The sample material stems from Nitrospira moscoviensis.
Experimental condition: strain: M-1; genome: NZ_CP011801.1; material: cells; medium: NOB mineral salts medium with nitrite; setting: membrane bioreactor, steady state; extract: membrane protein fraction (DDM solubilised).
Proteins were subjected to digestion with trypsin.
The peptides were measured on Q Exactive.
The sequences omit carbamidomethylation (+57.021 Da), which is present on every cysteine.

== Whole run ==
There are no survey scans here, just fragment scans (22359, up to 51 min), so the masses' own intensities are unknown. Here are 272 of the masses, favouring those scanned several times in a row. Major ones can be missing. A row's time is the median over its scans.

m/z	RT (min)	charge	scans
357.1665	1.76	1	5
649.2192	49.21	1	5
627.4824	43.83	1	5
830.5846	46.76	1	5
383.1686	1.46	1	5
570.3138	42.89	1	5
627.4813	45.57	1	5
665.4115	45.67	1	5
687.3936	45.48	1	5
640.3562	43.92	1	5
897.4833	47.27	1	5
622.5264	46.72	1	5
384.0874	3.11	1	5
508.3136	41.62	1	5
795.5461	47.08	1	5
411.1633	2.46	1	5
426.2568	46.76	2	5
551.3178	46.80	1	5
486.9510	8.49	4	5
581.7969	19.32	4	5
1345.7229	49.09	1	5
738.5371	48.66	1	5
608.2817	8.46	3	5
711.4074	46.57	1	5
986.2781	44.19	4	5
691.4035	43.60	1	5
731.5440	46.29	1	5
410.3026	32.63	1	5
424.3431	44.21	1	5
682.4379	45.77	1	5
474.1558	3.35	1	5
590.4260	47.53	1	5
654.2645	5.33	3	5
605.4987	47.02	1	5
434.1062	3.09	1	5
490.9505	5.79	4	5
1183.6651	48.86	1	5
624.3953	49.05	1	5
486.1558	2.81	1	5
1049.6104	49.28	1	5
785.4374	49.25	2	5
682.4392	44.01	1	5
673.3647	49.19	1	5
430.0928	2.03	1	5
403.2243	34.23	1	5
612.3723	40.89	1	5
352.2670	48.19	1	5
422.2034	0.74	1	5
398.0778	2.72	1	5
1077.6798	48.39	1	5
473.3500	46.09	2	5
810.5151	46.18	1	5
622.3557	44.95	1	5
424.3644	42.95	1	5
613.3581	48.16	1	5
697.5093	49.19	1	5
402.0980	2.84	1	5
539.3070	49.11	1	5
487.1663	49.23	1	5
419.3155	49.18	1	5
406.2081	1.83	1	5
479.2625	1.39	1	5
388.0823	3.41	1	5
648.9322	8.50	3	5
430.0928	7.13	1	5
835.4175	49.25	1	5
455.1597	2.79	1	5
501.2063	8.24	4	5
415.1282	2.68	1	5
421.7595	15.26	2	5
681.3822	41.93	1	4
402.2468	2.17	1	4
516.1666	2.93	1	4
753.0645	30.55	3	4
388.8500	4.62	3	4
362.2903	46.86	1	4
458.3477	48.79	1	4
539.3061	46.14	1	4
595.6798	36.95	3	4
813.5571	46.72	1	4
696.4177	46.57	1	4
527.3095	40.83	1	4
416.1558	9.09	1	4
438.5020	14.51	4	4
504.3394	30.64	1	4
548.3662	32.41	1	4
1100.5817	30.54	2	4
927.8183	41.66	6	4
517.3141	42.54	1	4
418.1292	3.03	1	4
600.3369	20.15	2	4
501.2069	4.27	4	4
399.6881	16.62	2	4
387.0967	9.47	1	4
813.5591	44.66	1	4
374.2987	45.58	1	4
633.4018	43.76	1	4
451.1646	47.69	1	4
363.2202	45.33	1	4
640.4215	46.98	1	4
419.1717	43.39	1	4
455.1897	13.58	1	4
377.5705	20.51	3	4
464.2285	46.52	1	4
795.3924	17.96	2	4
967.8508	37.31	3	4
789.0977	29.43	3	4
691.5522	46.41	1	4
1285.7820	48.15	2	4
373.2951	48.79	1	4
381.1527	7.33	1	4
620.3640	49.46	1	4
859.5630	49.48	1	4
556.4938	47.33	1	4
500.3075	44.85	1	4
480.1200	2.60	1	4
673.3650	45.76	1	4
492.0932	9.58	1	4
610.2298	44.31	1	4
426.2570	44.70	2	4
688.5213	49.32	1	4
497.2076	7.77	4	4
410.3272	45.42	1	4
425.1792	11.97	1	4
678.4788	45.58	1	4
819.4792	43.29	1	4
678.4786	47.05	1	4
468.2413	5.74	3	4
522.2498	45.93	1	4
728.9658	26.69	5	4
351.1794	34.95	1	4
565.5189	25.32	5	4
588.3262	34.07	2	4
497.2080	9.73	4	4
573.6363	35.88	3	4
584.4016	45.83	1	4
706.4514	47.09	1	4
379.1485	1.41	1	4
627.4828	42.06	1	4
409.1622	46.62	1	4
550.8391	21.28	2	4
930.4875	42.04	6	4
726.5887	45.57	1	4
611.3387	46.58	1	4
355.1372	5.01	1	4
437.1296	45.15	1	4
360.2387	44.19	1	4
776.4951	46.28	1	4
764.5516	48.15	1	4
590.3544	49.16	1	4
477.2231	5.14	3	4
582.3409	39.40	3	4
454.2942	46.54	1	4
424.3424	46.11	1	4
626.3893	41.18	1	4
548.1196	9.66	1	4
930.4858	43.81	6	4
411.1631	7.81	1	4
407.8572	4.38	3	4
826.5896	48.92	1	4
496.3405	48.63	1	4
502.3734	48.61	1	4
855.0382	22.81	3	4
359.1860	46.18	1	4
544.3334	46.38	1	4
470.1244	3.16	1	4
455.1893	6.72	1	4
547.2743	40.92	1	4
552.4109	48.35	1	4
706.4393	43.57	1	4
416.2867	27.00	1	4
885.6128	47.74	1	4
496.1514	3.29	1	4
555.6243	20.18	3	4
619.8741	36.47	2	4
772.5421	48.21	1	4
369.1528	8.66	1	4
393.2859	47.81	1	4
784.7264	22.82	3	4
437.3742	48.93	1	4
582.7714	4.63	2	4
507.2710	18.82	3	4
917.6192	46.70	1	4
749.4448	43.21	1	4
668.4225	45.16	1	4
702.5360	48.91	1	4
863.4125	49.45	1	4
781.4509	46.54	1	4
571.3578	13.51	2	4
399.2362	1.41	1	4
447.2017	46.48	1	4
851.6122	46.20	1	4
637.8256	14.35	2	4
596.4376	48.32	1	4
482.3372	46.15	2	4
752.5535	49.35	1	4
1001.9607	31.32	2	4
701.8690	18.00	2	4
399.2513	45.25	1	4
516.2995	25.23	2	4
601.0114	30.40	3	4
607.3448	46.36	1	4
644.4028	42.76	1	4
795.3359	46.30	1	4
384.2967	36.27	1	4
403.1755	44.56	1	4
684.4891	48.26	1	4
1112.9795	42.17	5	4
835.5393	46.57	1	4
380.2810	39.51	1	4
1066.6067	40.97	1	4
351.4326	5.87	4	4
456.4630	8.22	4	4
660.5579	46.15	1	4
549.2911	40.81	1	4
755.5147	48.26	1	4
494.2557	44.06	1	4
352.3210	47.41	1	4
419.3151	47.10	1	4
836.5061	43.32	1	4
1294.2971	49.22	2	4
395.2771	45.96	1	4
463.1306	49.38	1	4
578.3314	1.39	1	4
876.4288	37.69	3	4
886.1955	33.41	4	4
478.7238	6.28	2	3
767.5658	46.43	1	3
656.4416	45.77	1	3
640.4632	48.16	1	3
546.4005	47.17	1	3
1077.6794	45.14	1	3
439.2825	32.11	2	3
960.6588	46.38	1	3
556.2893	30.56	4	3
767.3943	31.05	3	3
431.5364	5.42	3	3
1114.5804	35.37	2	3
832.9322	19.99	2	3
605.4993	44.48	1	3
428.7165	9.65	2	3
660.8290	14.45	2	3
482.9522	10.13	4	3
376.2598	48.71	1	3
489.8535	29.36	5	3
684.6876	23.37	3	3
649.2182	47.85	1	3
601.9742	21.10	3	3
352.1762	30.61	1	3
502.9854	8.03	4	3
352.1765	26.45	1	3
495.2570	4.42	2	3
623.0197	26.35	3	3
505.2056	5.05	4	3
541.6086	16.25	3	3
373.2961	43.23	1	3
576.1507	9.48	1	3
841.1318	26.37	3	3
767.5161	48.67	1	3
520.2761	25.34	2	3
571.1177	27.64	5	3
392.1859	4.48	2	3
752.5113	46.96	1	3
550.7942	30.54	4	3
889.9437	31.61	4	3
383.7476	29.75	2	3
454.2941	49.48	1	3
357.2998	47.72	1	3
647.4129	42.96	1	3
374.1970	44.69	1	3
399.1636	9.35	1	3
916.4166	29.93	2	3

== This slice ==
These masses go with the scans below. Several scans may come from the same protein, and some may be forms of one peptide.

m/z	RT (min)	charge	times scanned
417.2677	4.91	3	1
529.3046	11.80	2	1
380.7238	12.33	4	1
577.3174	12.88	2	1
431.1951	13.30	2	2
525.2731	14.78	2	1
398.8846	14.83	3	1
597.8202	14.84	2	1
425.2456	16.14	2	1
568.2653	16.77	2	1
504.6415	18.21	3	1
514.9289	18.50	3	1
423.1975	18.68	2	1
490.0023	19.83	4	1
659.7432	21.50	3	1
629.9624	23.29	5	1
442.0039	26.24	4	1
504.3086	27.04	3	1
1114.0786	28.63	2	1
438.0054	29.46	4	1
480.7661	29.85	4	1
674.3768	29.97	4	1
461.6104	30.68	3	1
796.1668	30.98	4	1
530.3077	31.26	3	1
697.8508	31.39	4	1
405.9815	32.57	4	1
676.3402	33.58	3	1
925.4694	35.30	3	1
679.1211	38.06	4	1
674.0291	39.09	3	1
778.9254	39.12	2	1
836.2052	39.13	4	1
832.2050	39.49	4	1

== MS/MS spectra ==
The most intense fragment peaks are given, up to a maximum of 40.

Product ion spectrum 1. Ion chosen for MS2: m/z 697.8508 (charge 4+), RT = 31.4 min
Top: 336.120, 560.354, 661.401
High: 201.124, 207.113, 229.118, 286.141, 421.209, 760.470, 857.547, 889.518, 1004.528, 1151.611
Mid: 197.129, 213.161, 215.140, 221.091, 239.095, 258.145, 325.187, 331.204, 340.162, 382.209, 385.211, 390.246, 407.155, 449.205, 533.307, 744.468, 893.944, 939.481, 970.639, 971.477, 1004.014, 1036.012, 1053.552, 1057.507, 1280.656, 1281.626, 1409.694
Likeliest peptide: VAYGDIVEGVTM(+15.99)KEEFDEVTGLSRK
Chance of being right: 0.90
Alternative assignments: nothing close
Interpreted peaks:
mz,ion
258.145,internal GVT
286.141,internal GDI
331.204,y6++
336.120,internal YGD
385.211,internal GDIV
390.246,y3+
407.155,internal AYGD
449.205,internal YGDI
560.354,y5+
661.401,y6+
760.470,y7+
889.518,y8+
939.481,y17-CH4SO++
971.477,y17++
1004.014,y18-CH4SO++
1004.528,y9+
1036.012,y18++
1151.611,y10+
1280.656,y11+
1409.694,y12+

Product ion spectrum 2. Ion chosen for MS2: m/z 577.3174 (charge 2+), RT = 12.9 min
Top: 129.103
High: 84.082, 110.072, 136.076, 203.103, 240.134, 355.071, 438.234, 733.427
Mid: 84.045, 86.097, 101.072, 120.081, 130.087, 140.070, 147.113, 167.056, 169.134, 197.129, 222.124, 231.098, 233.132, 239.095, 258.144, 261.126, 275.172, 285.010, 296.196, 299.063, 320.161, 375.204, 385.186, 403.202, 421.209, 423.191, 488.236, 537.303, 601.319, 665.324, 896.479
Likeliest peptide: EKYPVVYGAK
Chance of being right: 0.99
Alternative assignments: nothing close
Interpreted peaks:
mz,ion
84.045,E-H2O immonium
84.082,K-NH3 immonium
129.103,y1-H2O+
130.087,y1-NH3+
136.076,Y immonium
147.113,y1+
240.134,b2-H2O+
258.144,b2+
275.172,y3+
296.196,internal PVV
320.161,internal VYG
403.202,b3-H2O+
421.209,b3+
438.234,y4+
537.303,y5+
733.427,y7+
896.479,y8+

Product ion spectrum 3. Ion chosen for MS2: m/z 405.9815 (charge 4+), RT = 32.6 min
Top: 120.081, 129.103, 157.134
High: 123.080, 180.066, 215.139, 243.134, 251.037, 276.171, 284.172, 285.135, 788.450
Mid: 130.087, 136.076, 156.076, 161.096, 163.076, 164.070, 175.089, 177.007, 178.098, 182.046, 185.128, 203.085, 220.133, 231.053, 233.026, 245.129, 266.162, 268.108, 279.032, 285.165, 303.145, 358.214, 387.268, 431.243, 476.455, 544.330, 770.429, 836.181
Likeliest peptide: MALELFKPFIFHK
Chance of being right: 0.90
Alternative assignments: nothing close
Interpreted peaks:
mz,ion
120.081,F immonium
129.103,y1-H2O+
130.087,y1-NH3+
175.089,a2+
203.085,b2+
266.162,y2-H2O+
284.172,y2+
358.214,internal PFI
431.243,y3+
544.330,y4+
788.450,y6+

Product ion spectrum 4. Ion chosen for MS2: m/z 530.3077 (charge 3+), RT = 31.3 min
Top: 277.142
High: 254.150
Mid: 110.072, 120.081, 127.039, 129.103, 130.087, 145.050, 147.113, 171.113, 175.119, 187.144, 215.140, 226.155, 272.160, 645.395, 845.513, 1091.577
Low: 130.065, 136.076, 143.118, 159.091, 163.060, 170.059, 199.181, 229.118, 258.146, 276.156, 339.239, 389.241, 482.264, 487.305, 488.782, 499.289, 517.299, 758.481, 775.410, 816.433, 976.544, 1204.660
Likeliest peptide: IGTLLDMSLKQLEK
Chance of being right: 0.99
Alternative assignments: nothing close
Interpreted peaks:
mz,ion
129.103,y1-H2O+
130.087,y1-NH3+
143.118,a2+
147.113,y1+
171.113,b2+
254.150,b3-H2O+
258.146,y2-H2O+
272.160,b3+
276.156,y2+
389.241,y3+
488.782,y8++
499.289,y4-H2O+
517.299,y4+
645.395,y5+
758.481,y6+
845.513,y7+
976.544,y8+
1091.577,y9+
1204.660,y10+

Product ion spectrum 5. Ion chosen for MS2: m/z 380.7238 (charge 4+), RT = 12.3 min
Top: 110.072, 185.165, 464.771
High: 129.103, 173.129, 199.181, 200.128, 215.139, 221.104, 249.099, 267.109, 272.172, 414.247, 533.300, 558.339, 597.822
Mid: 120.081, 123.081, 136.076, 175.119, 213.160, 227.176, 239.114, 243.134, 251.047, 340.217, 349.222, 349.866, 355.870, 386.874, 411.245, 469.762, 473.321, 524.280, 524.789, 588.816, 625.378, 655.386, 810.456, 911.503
Likeliest peptide: VIIEHTGQTLRPR
Chance of being right: 0.99
Alternative assignments: nothing close
Interpreted peaks:
mz,ion
110.072,H immonium
175.119,y1+
185.165,a2+
199.181,internal II-CO
213.160,b2+
215.139,internal TL
221.104,internal HT-H2O
227.176,internal II
239.114,internal HT
243.134,internal IE
249.099,internal EH-H2O
267.109,internal EH
272.172,y2+
355.870,y9+++
411.245,y3-NH3+
414.247,y7++
464.771,y8++
524.789,y9-NH3++
533.300,y9++
588.816,y10-H2O++
597.822,y10++
625.378,y5-NH3+
810.456,y7-NH3+
911.503,y8-NH3+

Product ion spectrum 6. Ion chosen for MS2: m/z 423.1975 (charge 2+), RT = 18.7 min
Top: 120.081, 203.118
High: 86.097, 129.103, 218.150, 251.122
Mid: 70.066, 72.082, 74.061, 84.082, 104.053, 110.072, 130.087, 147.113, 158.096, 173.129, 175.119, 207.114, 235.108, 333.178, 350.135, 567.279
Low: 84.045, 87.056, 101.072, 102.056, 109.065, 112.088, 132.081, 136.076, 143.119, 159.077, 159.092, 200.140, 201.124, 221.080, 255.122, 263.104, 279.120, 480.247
Likeliest peptide: FMSFDAK
Chance of being right: 0.99
Alternative assignments: nothing close
Interpreted peaks:
mz,ion
84.082,K-NH3 immonium
104.053,M immonium
120.081,F immonium
129.103,y1-H2O+
130.087,y1-NH3+
147.113,y1+
200.140,y2-H2O+
201.124,y2-NH3+
207.114,internal SF-CO
218.150,y2+
235.108,internal SF
251.122,a2+
263.104,internal FD
279.120,b2+
333.178,y3+
350.135,internal SFD
480.247,y4+
567.279,y5+

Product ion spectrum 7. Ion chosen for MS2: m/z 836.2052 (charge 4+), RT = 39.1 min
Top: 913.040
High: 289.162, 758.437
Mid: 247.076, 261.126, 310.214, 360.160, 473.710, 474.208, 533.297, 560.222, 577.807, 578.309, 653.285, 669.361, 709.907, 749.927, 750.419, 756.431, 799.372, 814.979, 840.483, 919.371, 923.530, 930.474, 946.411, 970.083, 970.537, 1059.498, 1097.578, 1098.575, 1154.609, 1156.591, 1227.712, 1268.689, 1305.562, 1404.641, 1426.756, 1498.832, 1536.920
Likeliest peptide: SGNKPEWM(+15.99)IMDVIPVLPPELRPLVPLDGGR
Chance of being right: 0.90
Alternative assignments: nothing close
Interpreted peaks:
mz,ion
247.076,internal MD
261.126,internal M(+15.99)I
289.162,y3+
310.214,internal VIP
360.160,internal IMD
473.710,b8++
474.208,b8++ M+1
560.222,internal PEWM(+15.99)
653.285,b11++
709.907,y13++
749.927,y14-NH3++
758.437,y14++
799.372,b7+
814.979,y15++
913.040,y17++
923.530,y9+
946.411,b8+
1059.498,b9+
1305.562,b11+
1404.641,b12+
1498.832,y14-NH3+

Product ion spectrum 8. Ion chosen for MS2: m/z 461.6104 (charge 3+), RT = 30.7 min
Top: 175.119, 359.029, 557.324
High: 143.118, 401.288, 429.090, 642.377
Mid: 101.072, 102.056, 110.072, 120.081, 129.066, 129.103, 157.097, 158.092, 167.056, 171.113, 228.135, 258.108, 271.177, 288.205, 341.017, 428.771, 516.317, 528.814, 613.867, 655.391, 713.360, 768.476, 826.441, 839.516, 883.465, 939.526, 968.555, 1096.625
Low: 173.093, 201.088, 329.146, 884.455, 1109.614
Likeliest peptide: VGIGAEAIRDLLR
Chance of being right: 0.99
Alternative assignments: nothing close
Interpreted peaks:
mz,ion
101.072,internal GA-CO
102.056,E immonium
129.066,internal GA
129.103,a2+
143.118,internal GI-CO
157.097,b2+
158.092,y1-NH3+
171.113,internal GI
173.093,internal AE-CO
175.119,y1+
201.088,internal AE
228.135,internal GIG
258.108,internal GAE
271.177,y2-NH3+
288.205,y2+
329.146,internal GAEA
401.288,y3+
428.771,y7++
516.317,y4+
528.814,y9++
557.324,y10++
613.867,y11++
642.377,y12++
655.391,y5-NH3+
768.476,y6-NH3+
839.516,y7-NH3+
968.555,y8-NH3+
1096.625,y10-NH3+

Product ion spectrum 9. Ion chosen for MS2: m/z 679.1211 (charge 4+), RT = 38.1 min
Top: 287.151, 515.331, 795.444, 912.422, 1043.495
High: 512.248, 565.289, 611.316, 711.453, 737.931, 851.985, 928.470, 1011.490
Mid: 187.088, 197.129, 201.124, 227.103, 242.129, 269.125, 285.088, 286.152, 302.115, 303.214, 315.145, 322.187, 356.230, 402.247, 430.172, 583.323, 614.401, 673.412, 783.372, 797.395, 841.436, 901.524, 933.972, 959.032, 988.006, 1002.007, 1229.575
Likeliest peptide: ERPEVWDVLDEVIREHPVLLNR
Chance of being right: 0.99
Alternative assignments: nothing close
Interpreted peaks:
mz,ion
197.129,internal PV
227.103,internal PE
269.125,b2-NH3+
286.152,b2+
302.115,internal WD
356.230,y6++
402.247,y3+
512.248,b4+
515.331,y4+
583.323,a5+
611.316,b5+
614.401,y5+
673.412,y11++
711.453,y6+
737.931,y12++
795.444,y13++
797.395,b6+
851.985,y14++
901.524,y15++
912.422,b7+
959.032,y16++
1002.007,b16++
1011.490,b8+

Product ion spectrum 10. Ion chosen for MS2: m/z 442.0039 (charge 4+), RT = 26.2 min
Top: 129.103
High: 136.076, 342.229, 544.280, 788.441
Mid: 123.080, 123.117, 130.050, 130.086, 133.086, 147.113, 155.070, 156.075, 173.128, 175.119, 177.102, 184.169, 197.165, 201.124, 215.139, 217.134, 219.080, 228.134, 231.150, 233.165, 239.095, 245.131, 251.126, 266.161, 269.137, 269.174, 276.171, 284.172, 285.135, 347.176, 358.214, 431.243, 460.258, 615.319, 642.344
Relative to scan 3, this peptide measures about 144.09 Da heavier. The peaks in common include that scan's y2+, y3+ and y6+. Shifted by that mass: that scan's b2+ to 347.176 (b3+ here).
Likeliest peptide: KM(+15.99)ALELFKPFIFHK
Chance of being right: 0.90
Alternative assignments: nothing close
Interpreted peaks:
mz,ion
129.103,y1-H2O+
130.086,y1-NH3+
147.113,y1+
266.161,y2-H2O+
284.172,y2+
347.176,b3+
431.243,y3+
460.258,b4+
788.441,y6+

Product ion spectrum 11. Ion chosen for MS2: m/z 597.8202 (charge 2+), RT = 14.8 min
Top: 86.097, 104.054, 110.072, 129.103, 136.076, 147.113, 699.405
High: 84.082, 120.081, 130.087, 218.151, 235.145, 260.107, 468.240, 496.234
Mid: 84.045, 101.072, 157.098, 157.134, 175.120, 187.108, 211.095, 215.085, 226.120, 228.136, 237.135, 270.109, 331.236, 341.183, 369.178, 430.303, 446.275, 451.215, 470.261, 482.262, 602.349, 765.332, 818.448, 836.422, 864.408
Likeliest peptide: GAMVHPGDVLAK
Chance of being right: 0.99
Alternative assignments: nothing close
Interpreted peaks:
mz,ion
84.082,K-NH3 immonium
86.097,L/I immonium
101.072,a2+
104.054,M immonium
110.072,H immonium
129.103,y1-H2O+
130.087,y1-NH3+
147.113,y1+
218.151,y2+
237.135,internal VH
260.107,b3+
270.109,internal PGD
331.236,y3+
369.178,internal PGDV
430.303,y4+
468.240,a5+
482.262,internal PGDVL
496.234,b5+
602.349,y6+
699.405,y7+
765.332,b8+
818.448,y8-H2O+
864.408,b9+

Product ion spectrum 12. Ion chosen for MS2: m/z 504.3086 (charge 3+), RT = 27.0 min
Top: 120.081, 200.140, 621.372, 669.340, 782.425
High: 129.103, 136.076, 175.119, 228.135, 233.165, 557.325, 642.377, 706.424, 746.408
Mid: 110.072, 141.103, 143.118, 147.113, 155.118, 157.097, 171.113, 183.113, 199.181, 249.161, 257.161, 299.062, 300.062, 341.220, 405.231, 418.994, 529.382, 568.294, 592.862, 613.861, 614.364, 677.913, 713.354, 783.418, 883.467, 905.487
Against scan 8, this peptide measures about 128.09 Da heavier. Shared peaks include scan 8's b2+. Shifted by that mass, divided by the ion's charge: that scan's y3+ to 529.382 (y4+ here), y9++ to 592.862 (y10++ here), y10++ to 621.372 (y11++ here), y11++ to 677.913 (y12++ here), y12++ to 706.424 (y13++ here).
Likeliest peptide: VGIGAEAIRDLLRK
Chance of being right: 0.90
Alternative assignments: nothing close
Interpreted peaks:
mz,ion
129.103,a2+
147.113,y1+
157.097,b2+
200.140,y3-NH3++
228.135,internal GIG
529.382,y4+
592.862,y10++
621.372,y11++
677.913,y12++
706.424,y13++

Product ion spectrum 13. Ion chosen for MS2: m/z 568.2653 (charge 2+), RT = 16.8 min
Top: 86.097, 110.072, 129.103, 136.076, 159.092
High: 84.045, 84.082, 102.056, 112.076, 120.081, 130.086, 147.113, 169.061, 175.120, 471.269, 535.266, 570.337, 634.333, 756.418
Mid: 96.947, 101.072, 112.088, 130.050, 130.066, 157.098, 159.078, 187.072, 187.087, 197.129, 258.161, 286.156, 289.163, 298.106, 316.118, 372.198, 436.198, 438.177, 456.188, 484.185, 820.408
Likeliest peptide: EGEWVVM(+15.99)NR
Chance of being right: 0.99
Alternative assignments: nothing close
Interpreted peaks:
mz,ion
84.045,E-H2O immonium
102.056,a1+
112.088,R-NH3 immonium
159.078,a2+
159.092,W immonium
169.061,b2-H2O+
175.120,y1+
187.072,b2+
289.163,y2+
298.106,b3-H2O+
316.118,b3+
372.198,y3-CH4SO+
436.198,y3+
471.269,y4-CH4SO+
484.185,b4-H2O+
535.266,y4+
570.337,y5-CH4SO+
634.333,y5+
756.418,y6-CH4SO+
820.408,y6+

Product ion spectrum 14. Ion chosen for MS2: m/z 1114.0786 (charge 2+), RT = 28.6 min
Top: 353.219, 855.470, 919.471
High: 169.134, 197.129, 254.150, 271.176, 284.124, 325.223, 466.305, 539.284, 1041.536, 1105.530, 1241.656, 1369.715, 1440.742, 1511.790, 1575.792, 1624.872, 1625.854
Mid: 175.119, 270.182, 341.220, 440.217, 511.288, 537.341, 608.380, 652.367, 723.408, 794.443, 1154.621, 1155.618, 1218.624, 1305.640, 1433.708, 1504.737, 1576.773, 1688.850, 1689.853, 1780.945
Likeliest peptide: GEPVGVIAAQSIGEPGTQLTM(+15.99)R
Chance of being right: 0.99
Alternative assignments: nothing close
Interpreted peaks:
mz,ion
175.119,y1+
254.150,internal PVG
270.182,internal GVI
284.124,b3+
341.220,internal GVIA
353.219,internal PVGV
440.217,b5+
466.305,internal PVGVI
511.288,a6+
537.341,internal PVGVIA
539.284,b6+
652.367,b7+
723.408,b8+
794.443,b9+
855.470,y8-CH4SO+
919.471,y8+
1041.536,y10-CH4SO+
1105.530,y10+
1154.621,y11-CH4SO+
1155.618,y11-CH4SO+ M+1
1218.624,y11+
1241.656,y12-CH4SO+
1305.640,y12+
1369.715,y13-CH4SO+
1433.708,y13+
1440.742,y14-CH4SO+
1504.737,y14+
1511.790,y15-CH4SO+
1575.792,y15+
1624.872,y16-CH4SO+
1688.850,y16+
1689.853,y16+ M+1

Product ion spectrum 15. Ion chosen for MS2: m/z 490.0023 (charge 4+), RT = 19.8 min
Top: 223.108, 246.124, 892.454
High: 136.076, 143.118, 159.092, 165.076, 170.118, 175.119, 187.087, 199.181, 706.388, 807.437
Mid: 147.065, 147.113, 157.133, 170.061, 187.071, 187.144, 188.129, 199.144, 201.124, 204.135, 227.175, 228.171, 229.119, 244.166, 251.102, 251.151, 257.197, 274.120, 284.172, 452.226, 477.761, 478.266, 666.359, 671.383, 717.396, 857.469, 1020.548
Likeliest peptide: SWSYGEVKKPETINYR
Chance of being right: 0.90
Alternative assignments: nothing close
Interpreted peaks:
mz,ion
136.076,Y immonium
159.092,W immonium
175.119,y1+
246.124,a2+
274.120,b2+
452.226,y3+
666.359,y5+
717.396,y12++
892.454,y7+
1020.548,y8+

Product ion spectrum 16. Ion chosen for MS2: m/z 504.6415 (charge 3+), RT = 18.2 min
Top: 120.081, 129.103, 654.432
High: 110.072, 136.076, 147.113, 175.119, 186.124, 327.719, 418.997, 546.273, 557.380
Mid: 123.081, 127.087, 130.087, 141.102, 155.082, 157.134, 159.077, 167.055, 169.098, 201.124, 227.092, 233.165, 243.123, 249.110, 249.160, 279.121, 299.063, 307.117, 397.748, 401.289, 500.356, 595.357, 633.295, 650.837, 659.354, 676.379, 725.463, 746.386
Likeliest peptide: RLM(+15.99)ELKAPGVIIR
Chance of being right: 0.99
Alternative assignments: nothing close
Interpreted peaks:
mz,ion
127.087,b2-NH3++
175.119,y1+
327.719,y6++
401.289,y3+
500.356,y4+
546.273,b4+
557.380,y5+
595.357,b5-CH4SO+
654.432,y6+
659.354,b5+
725.463,y7+

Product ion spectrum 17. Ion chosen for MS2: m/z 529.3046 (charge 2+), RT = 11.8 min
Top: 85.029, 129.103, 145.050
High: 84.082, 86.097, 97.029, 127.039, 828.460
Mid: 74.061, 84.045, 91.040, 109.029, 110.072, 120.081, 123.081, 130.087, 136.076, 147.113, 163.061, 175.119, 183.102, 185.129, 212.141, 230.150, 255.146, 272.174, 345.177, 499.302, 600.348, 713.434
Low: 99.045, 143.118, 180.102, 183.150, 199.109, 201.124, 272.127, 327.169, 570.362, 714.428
Likeliest peptide: TKDITGGLPR
Chance of being right: 0.99
Alternative assignments: nothing close
Interpreted peaks:
mz,ion
74.061,a1+
84.082,K-NH3 immonium
86.097,L/I immonium
175.119,y1+
212.141,b2-H2O+
230.150,b2+
255.146,y2-NH3+
272.174,y2+
327.169,b3-H2O+
345.177,b3+
499.302,y5+
600.348,y6+
713.434,y7+
828.460,y8+

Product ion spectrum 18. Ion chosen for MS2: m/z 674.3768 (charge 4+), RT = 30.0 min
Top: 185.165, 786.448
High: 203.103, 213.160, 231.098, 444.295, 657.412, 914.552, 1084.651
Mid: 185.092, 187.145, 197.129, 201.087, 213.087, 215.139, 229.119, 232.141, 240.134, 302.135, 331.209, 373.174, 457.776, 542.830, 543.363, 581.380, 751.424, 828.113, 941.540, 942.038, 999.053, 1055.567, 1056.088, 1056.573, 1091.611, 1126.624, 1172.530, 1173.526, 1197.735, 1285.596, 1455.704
Likeliest peptide: VLTEAAIN(+0.98)GREDNLLGLKENVIVGR
Chance of being right: 0.75
Alternative assignments: VLTEAAINGREDN(+0.98)LLGLKENVIVGR (prob. 0.15)
The peaks do not settle the modification site.
Interpreted peaks (best match):
mz,ion
185.165,a2+
187.145,internal LT-CO
197.129,internal LT-H2O
201.087,internal EA
203.103,internal TE-CO
213.087,internal TE-H2O
213.160,b2+
215.139,internal LT
229.119,internal IN(+0.98)
231.098,internal TE
232.141,y2+
302.135,internal TEA
331.209,y3+
373.174,internal TEAA
444.295,y4+
457.776,y8++
542.830,y10++
543.363,y5+
657.412,y6+
751.424,y21+++
786.448,y7+
828.113,y23+++
914.552,y8+
941.540,y17++
942.038,y17++ M+1
999.053,y18++
1084.651,y10+
1126.624,y21++
1197.735,y11+

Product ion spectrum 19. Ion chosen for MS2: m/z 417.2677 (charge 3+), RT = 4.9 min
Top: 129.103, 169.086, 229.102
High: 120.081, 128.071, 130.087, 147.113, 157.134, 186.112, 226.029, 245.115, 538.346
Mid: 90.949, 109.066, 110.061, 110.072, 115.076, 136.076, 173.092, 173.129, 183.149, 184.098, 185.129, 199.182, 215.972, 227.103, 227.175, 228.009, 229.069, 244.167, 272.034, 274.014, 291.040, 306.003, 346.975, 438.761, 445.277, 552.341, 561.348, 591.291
Likeliest peptide: AIRGPNKRPLK
Chance of being right: 0.60
Alternative assignments: nothing close
Interpreted peaks:
mz,ion
129.103,y1-H2O+
130.087,y1-NH3+
147.113,y1+
157.134,a2+
185.129,b2+
438.761,b8-NH3++
552.341,b10++

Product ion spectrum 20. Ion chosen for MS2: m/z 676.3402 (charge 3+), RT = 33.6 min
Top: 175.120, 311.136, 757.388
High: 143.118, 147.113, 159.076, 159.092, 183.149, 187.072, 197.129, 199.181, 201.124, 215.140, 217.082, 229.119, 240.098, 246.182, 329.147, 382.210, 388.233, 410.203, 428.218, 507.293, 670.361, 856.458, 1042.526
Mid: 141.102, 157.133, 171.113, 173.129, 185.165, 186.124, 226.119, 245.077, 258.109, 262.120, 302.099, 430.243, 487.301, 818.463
Likeliest peptide: EQAVISEIDGEVSYGGFVK
Chance of being right: 0.99
Alternative assignments: nothing close
Interpreted peaks:
mz,ion
143.118,internal AV-CO
147.113,y1+
159.076,internal GE-CO
171.113,internal AV
173.129,internal IS-CO
187.072,internal GE
197.129,y3++
201.124,internal IS
217.082,internal SE
229.119,internal ID
240.098,b2-H2O+
246.182,y2+
258.109,b2+
262.120,internal GGF
302.099,internal DGE
311.136,b3-H2O+
329.147,b3+
410.203,b4-H2O+
428.218,b4+
507.293,y5+
670.361,y6+
757.388,y7+
856.458,y8+

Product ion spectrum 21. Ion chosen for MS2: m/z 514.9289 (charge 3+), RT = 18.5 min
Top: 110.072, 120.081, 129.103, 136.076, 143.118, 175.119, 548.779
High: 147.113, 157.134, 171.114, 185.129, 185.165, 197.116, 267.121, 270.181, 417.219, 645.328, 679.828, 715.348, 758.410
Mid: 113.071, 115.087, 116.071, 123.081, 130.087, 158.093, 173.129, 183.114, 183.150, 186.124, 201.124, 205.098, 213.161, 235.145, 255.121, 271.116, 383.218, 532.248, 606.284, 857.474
Likeliest peptide: IAFDAREVEEHAR
Chance of being right: 0.99
Alternative assignments: nothing close
Interpreted peaks:
mz,ion
110.072,H immonium
120.081,F immonium
157.134,a2+
158.093,y1-NH3+
175.119,y1+
185.129,b2+
383.218,y3+
548.779,y9++
679.828,y11++
715.348,y12++

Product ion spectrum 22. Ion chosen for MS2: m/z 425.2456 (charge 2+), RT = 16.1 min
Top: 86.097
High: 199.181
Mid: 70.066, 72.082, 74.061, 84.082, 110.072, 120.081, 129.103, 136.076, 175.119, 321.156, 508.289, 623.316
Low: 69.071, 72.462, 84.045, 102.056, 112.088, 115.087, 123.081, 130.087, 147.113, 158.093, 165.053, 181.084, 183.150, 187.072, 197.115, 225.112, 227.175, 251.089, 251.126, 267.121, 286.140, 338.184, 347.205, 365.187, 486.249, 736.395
Likeliest peptide: LIDAVYR
Chance of being right: 0.99
Alternative assignments: nothing close
Interpreted peaks:
mz,ion
72.082,V immonium
86.097,L/I immonium
112.088,R-NH3 immonium
136.076,Y immonium
158.093,y1-NH3+
175.119,y1+
187.072,internal DA
199.181,a2+
227.175,b2+
286.140,internal DAV
321.156,y2-NH3+
338.184,y2+
508.289,y4+
623.316,y5+
736.395,y6+

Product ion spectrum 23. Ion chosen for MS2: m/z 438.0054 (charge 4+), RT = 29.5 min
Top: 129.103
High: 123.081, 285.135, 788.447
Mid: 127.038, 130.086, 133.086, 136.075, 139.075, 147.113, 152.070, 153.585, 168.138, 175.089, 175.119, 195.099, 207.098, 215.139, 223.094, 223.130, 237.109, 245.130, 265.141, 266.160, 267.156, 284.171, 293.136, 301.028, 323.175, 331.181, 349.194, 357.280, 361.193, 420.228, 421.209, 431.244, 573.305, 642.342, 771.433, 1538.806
Against scan 10, the neutral mass is about 15.99 Da lighter. Recurring here: that scan's y1+, y2+, y3+ and y6+. Shifted by that mass: scan 10's b3+ to 331.181.
Likeliest peptide: KMALELFKPFIFHK
Chance of being right: 0.90
Alternative assignments: nothing close
Interpreted peaks:
mz,ion
129.103,y1-H2O+
130.086,y1-NH3+
147.113,y1+
266.160,y2-H2O+
284.171,y2+
331.181,b3+
431.244,y3+
573.305,b5+
788.447,y6+

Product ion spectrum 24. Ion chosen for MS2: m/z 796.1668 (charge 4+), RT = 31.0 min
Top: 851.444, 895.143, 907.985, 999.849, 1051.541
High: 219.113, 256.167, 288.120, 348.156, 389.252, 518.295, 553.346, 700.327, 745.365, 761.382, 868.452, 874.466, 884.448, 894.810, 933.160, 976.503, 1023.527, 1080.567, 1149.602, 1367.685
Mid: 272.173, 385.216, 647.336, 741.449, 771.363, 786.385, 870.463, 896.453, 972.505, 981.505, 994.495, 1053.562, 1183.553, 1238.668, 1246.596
Likeliest peptide: LAAEDIRDPVTGEIIVSRNEEINEELTR
Chance of being right: 0.99
Alternative assignments: nothing close
Interpreted peaks:
mz,ion
256.167,b3+
288.120,internal TGE
385.216,b7++
389.252,y3+
518.295,y4+
647.336,y5+
745.365,y12++
761.382,y6+
786.385,y13-NH3++
851.444,y14++
874.466,y7+
884.448,b8+
894.810,y23+++
895.143,y23+++ M+1
907.985,y15++
933.160,y24+++
972.505,y16++
981.505,b9+
999.849,y26+++
1023.527,y27+++
1051.541,y18++
1080.567,b10+
1149.602,y20++
1246.596,y10+
1367.685,b13+

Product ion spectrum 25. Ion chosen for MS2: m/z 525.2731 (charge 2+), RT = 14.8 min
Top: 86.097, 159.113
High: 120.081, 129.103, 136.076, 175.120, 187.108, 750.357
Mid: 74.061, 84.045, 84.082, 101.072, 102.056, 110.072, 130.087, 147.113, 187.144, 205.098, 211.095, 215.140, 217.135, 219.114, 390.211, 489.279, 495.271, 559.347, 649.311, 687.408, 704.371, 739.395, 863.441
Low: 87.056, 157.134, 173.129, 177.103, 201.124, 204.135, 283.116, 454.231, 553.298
Likeliest peptide: SVLTCVSQR
Chance of being right: 0.99
Alternative assignments: nothing close
Interpreted peaks:
mz,ion
74.061,T immonium
84.045,Q-NH3 immonium
86.097,L/I immonium
101.072,Q immonium
159.113,a2+
175.120,y1+
187.108,b2+
187.144,internal LT-CO
215.140,internal LT
390.211,y3+
489.279,y4+
649.311,y5+
750.357,y6+
863.441,y7+

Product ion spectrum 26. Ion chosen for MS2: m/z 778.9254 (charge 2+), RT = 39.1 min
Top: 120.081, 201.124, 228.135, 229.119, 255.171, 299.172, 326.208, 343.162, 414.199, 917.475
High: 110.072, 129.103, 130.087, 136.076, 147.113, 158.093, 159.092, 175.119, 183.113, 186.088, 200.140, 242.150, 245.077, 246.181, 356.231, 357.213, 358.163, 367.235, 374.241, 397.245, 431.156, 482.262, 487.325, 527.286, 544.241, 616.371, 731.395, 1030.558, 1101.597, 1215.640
Likeliest peptide: IDINALWDELQVK
Chance of being right: 0.99
Alternative assignments: nothing close
Interpreted peaks:
mz,ion
129.103,y1-H2O+
130.087,y1-NH3+
147.113,y1+
158.093,internal NA-CO
159.092,W immonium
186.088,internal NA
200.140,internal IN-CO
201.124,a2+
228.135,internal IN
229.119,b2+
242.150,internal LQ
245.077,internal DE
246.181,y2+
299.172,internal INA
343.162,internal DIN
356.231,y3-H2O+
357.213,y3-NH3+
358.163,internal DEL
374.241,y3+
414.199,internal DINA
431.156,internal WDE
487.325,y4+
527.286,b5+
544.241,internal LWDE
616.371,y5+
731.395,y6+
917.475,y7+
1030.558,y8+
1101.597,y9+
1215.640,y10+

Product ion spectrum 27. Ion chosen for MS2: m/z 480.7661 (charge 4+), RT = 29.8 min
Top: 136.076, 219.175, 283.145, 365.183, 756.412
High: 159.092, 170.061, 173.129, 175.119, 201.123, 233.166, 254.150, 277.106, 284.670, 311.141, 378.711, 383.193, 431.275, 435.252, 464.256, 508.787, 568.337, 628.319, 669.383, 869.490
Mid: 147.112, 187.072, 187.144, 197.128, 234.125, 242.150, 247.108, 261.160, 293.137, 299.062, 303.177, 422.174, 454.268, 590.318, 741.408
Likeliest peptide: EGLTVLQYFISTHGARK
Chance of being right: 0.99
Alternative assignments: nothing close
Interpreted peaks:
mz,ion
136.076,Y immonium
147.112,y1+
173.129,internal TV-CO
187.072,b2+
201.123,internal TV
233.166,internal FI-CO
242.150,internal LQ
261.160,internal FI
283.145,internal YF-CO
284.670,y5++
311.141,internal YF
378.711,y7++
383.193,b4-H2O+
431.275,y4+
435.252,y8++
508.787,y9++
568.337,y5+
590.318,y10++
669.383,y6+
741.408,b7+
756.412,y7+
869.490,y8+

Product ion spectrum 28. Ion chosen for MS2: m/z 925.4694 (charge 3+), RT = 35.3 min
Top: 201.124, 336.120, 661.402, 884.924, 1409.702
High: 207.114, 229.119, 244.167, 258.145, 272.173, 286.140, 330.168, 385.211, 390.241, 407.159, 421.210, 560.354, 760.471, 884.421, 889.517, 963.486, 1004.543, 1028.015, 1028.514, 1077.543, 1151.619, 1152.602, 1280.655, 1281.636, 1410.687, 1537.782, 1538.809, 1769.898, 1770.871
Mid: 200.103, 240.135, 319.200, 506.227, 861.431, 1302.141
Likeliest peptide: VAYGDIVEGVTMKEEFDEVTGLSRK as its M+2 isotope
Chance of being right: 0.99
Alternative assignments: nothing close
Interpreted peaks:
mz,ion
201.124,internal VT
229.119,internal DI
240.135,internal KE-H2O
258.145,internal KE
272.173,y5-NH3++
286.140,internal GDI
330.168,internal EVT
336.120,internal YGD
385.211,internal GDIV
390.241,y3+
407.159,internal AYGD
506.227,b5+
560.354,y5+
661.402,y6+
760.471,y7+
884.924,b16++
889.517,y8+
963.486,y17++
1004.543,y9+
1028.015,y18++
1028.514,y18++ M+1
1077.543,y19++
1151.619,y10+
1280.655,y11+
1409.702,y12+
1537.782,y13+
1769.898,y15+

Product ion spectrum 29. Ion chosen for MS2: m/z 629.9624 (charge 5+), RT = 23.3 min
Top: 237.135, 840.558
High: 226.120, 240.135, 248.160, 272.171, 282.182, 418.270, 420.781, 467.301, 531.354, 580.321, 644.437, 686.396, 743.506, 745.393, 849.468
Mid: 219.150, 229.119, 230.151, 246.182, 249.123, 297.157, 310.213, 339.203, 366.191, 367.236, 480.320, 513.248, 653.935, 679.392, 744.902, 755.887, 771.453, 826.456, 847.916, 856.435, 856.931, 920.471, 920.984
Likeliest peptide: HVFEKENERVLESGGKPALGKPVLLGITK
Chance of being right: 0.90
Alternative assignments: nothing close
Interpreted peaks:
mz,ion
230.151,y2-H2O+
237.135,b2+
248.160,y2+
282.182,internal PAL
310.213,internal PVL
339.203,internal PALG
366.191,b3-H2O+
418.270,y4+
420.781,y8++
467.301,internal PALGK
480.320,internal PVLLG
513.248,b4+
531.354,y5+
644.437,y6+
653.935,y13++
743.506,y7+
755.887,b12++
840.558,y8+
847.916,b15-NH3++
856.435,b15++
856.931,b15++ M+1
920.471,b16++

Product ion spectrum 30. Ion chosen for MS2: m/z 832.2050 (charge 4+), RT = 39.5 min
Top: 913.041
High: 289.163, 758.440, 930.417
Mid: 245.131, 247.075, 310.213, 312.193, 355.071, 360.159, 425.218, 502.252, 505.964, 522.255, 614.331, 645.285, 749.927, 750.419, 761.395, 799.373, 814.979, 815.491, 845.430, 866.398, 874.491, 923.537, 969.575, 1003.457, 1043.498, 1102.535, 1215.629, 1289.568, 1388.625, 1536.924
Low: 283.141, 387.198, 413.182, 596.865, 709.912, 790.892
Relative to scan 7, this peptide measures about 16.00 Da lighter. Shared peaks include that scan's b7+, y3+, y9+, y13++, y14++, y15++ and y17++. Moved by the same mass, divided by the ion's charge: that scan's b8+ to 930.417, b9+ to 1043.498, b11+ to 1289.568, b11++ to 645.285, b12+ to 1388.625.
Likeliest peptide: SGNKPEWMIMDVIPVLPPELRPLVPLDGGR
Chance of being right: 0.90
Alternative assignments: nothing close
Interpreted peaks:
mz,ion
245.131,internal MI
247.075,internal MD
289.163,y3+
310.213,internal VIP
360.159,internal IMD
387.198,b4+
413.182,internal PEW
505.964,y14+++
522.255,b9++
596.865,y11++
614.331,y6+
645.285,b11++
709.912,y13++
749.927,y14-NH3++
758.440,y14++
790.892,b14-H2O++
799.373,b7+
814.979,y15++
913.041,y17++
923.537,y9+
930.417,b8+
969.575,y18++
1043.498,b9+
1289.568,b11+
1388.625,b12+

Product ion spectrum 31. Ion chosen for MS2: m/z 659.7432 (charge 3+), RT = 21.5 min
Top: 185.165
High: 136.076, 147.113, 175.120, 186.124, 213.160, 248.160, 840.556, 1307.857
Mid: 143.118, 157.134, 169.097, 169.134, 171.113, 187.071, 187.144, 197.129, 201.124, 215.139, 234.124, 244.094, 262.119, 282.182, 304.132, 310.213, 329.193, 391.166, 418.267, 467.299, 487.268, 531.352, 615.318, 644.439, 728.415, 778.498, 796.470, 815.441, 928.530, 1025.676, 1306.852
Relative to scan 29, the neutral mass is about 1168.57 Da lighter. Shared peaks include scan 29's y2+, y4+, y5+, y6+ and y8+.
Likeliest peptide: VLESGGKPALGKPVLLGITK
Chance of being right: 0.90
Alternative assignments: nothing close
Interpreted peaks:
mz,ion
143.118,internal LG-CO
147.113,y1+
169.097,internal PA
169.134,internal PV-CO
171.113,internal LG
185.165,a2+
186.124,internal GK
187.144,internal IT-CO
197.129,internal PV
201.124,y4-NH3++
213.160,b2+
215.139,internal IT
248.160,y2+
282.182,internal PAL
310.213,internal PVL
418.267,y4+
467.299,internal PALGK
531.352,y5+
644.439,y6+
840.556,y8+
1025.676,y10+
1306.852,y13+
1307.857,y13+ M+1

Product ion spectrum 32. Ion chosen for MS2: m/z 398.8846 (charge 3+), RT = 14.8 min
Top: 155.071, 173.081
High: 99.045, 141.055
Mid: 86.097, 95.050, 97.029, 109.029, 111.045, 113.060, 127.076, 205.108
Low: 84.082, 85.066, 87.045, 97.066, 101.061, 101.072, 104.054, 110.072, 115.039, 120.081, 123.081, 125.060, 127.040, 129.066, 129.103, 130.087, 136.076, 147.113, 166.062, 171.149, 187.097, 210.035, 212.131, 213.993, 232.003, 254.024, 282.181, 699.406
Likeliest peptide: GAMVHPGDVLAK
Chance of being right: 0.90
Alternative assignments: nothing close
Interpreted peaks:
mz,ion
84.082,K-NH3 immonium
86.097,L/I immonium
101.072,a2+
104.054,M immonium
110.072,H immonium
129.066,b2+
129.103,y1-H2O+
130.087,y1-NH3+
147.113,y1+
699.406,y7+

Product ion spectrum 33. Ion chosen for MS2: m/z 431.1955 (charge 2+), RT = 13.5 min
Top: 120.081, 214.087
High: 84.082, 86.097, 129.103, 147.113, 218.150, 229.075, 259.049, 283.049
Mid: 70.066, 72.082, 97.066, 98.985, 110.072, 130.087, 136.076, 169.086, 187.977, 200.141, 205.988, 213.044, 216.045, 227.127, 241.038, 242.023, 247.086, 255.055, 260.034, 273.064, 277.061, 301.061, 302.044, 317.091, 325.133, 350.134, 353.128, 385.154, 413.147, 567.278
Relative to scan 6, the neutral mass is about 16.00 Da heavier. The peaks in common include that scan's y1+, y2+ and y5+.
Likeliest peptide: FM(+15.99)SFDAK
Chance of being right: 0.99
Alternative assignments: nothing close
Interpreted peaks:
mz,ion
84.082,K-NH3 immonium
120.081,F immonium
129.103,y1-H2O+
130.087,y1-NH3+
147.113,y1+
200.141,y2-H2O+
218.150,y2+
350.134,internal SFD
567.278,y5+

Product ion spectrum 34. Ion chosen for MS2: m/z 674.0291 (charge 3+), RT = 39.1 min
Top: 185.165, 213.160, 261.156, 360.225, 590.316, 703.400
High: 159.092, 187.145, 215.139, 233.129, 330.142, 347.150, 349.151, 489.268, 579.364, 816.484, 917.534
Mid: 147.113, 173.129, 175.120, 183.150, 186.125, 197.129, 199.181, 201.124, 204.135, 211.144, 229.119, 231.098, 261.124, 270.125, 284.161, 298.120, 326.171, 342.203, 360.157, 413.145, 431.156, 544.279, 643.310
Likeliest peptide: LVEWDPYSLTILTEVGGK
Chance of being right: 0.99
Alternative assignments: nothing close
Interpreted peaks:
mz,ion
147.113,y1+
159.092,W immonium
173.129,internal SL-CO
185.165,a2+
186.125,y2-H2O+
187.145,internal LT-CO
197.129,internal LT-H2O
201.124,internal SL
204.135,y2+
213.160,b2+
215.139,internal LT
229.119,internal VE
231.098,internal TE
233.129,internal PY-CO
261.124,internal PY
261.156,y3+
342.203,b3+
360.225,y4+
413.145,internal EWD-H2O
431.156,internal EWD
489.268,y5+
590.316,y6+
643.310,b5+
703.400,y7+
816.484,y8+
917.534,y9+

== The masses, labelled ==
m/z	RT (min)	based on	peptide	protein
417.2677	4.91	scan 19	AIRGPNKRPLK (uncertain)	rpoC, if the peptide is right
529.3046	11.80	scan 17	TKDITGGLPR	rpoC
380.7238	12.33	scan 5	VIIEHTGQTLRPR	rpoC
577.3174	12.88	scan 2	EKYPVVYGAK	rpoC
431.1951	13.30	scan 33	FM(+15.99)SFDAK	rpoC
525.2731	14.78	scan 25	SVLTCVSQR	rpoC
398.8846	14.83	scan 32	GAMVHPGDVLAK	rpoC
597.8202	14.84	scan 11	GAMVHPGDVLAK	rpoC
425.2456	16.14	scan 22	LIDAVYR	rpoC
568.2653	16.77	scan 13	EGEWVVM(+15.99)NR	rpoC
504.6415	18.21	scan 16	RLM(+15.99)ELKAPGVIIR	rpoC
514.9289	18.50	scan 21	IAFDAREVEEHAR	rpoC
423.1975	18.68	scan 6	FMSFDAK	rpoC
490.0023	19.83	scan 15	SWSYGEVKKPETINYR	rpoC
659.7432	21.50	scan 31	VLESGGKPALGKPVLLGITK	rpoC
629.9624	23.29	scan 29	HVFEKENERVLESGGKPALGKPVLLGITK	rpoC
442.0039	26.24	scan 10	KM(+15.99)ALELFKPFIFHK	rpoC
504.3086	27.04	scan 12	VGIGAEAIRDLLRK	rpoC
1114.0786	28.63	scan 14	GEPVGVIAAQSIGEPGTQLTM(+15.99)R	rpoC
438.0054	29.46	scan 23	KMALELFKPFIFHK	rpoC
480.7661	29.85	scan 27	EGLTVLQYFISTHGARK	rpoC
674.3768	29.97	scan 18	VLTEAAIN(+0.98)GREDNLLGLKENVIVGR (site uncertain)	rpoC
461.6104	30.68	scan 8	VGIGAEAIRDLLR	rpoC
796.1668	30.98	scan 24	LAAEDIRDPVTGEIIVSRNEEINEELTR	rpoC
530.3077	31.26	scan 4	IGTLLDMSLKQLEK	rpoC
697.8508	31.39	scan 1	VAYGDIVEGVTM(+15.99)KEEFDEVTGLSRK	rpoC
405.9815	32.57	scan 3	MALELFKPFIFHK	rpoC
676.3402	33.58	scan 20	EQAVISEIDGEVSYGGFVK	rpoC
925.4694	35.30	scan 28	VAYGDIVEGVTMKEEFDEVTGLSRK as its M+2 isotope	rpoC
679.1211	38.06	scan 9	ERPEVWDVLDEVIREHPVLLNR	rpoC
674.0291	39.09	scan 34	LVEWDPYSLTILTEVGGK	rpoC
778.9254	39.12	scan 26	IDINALWDELQVK	rpoC
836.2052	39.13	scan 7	SGNKPEWM(+15.99)IMDVIPVLPPELRPLVPLDGGR	rpoC
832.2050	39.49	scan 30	SGNKPEWMIMDVIPVLPPELRPLVPLDGGR	rpoC

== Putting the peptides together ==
- Scans 1, 2, 3, 4, 5, 6, 7, 8, 9, 10, 11, 12, 13, 14, 15, 16, 17, 18, 20, 21, 22, 23, 24, 25, 26, 27, 28, 29, 30, 31, 32, 33 and 34: 28 peptides of DNA-directed RNA polymerase subunit beta' (rpoC, A0A0K2G9J9). These scans cover residues 32-47, 124-137, 179-205, 231-260, 282-294, 372-385, 405-426, 536-548, 592-598, 747-763, 825-852, 866-874, 894-915, 942-948, 964-972, 987-996, 1011-1066, 1102-1113, 1121-1130, 1142-1160, 1272-1300 and 1320-1344 of its 1395 residues. Scan 19 may belong here too.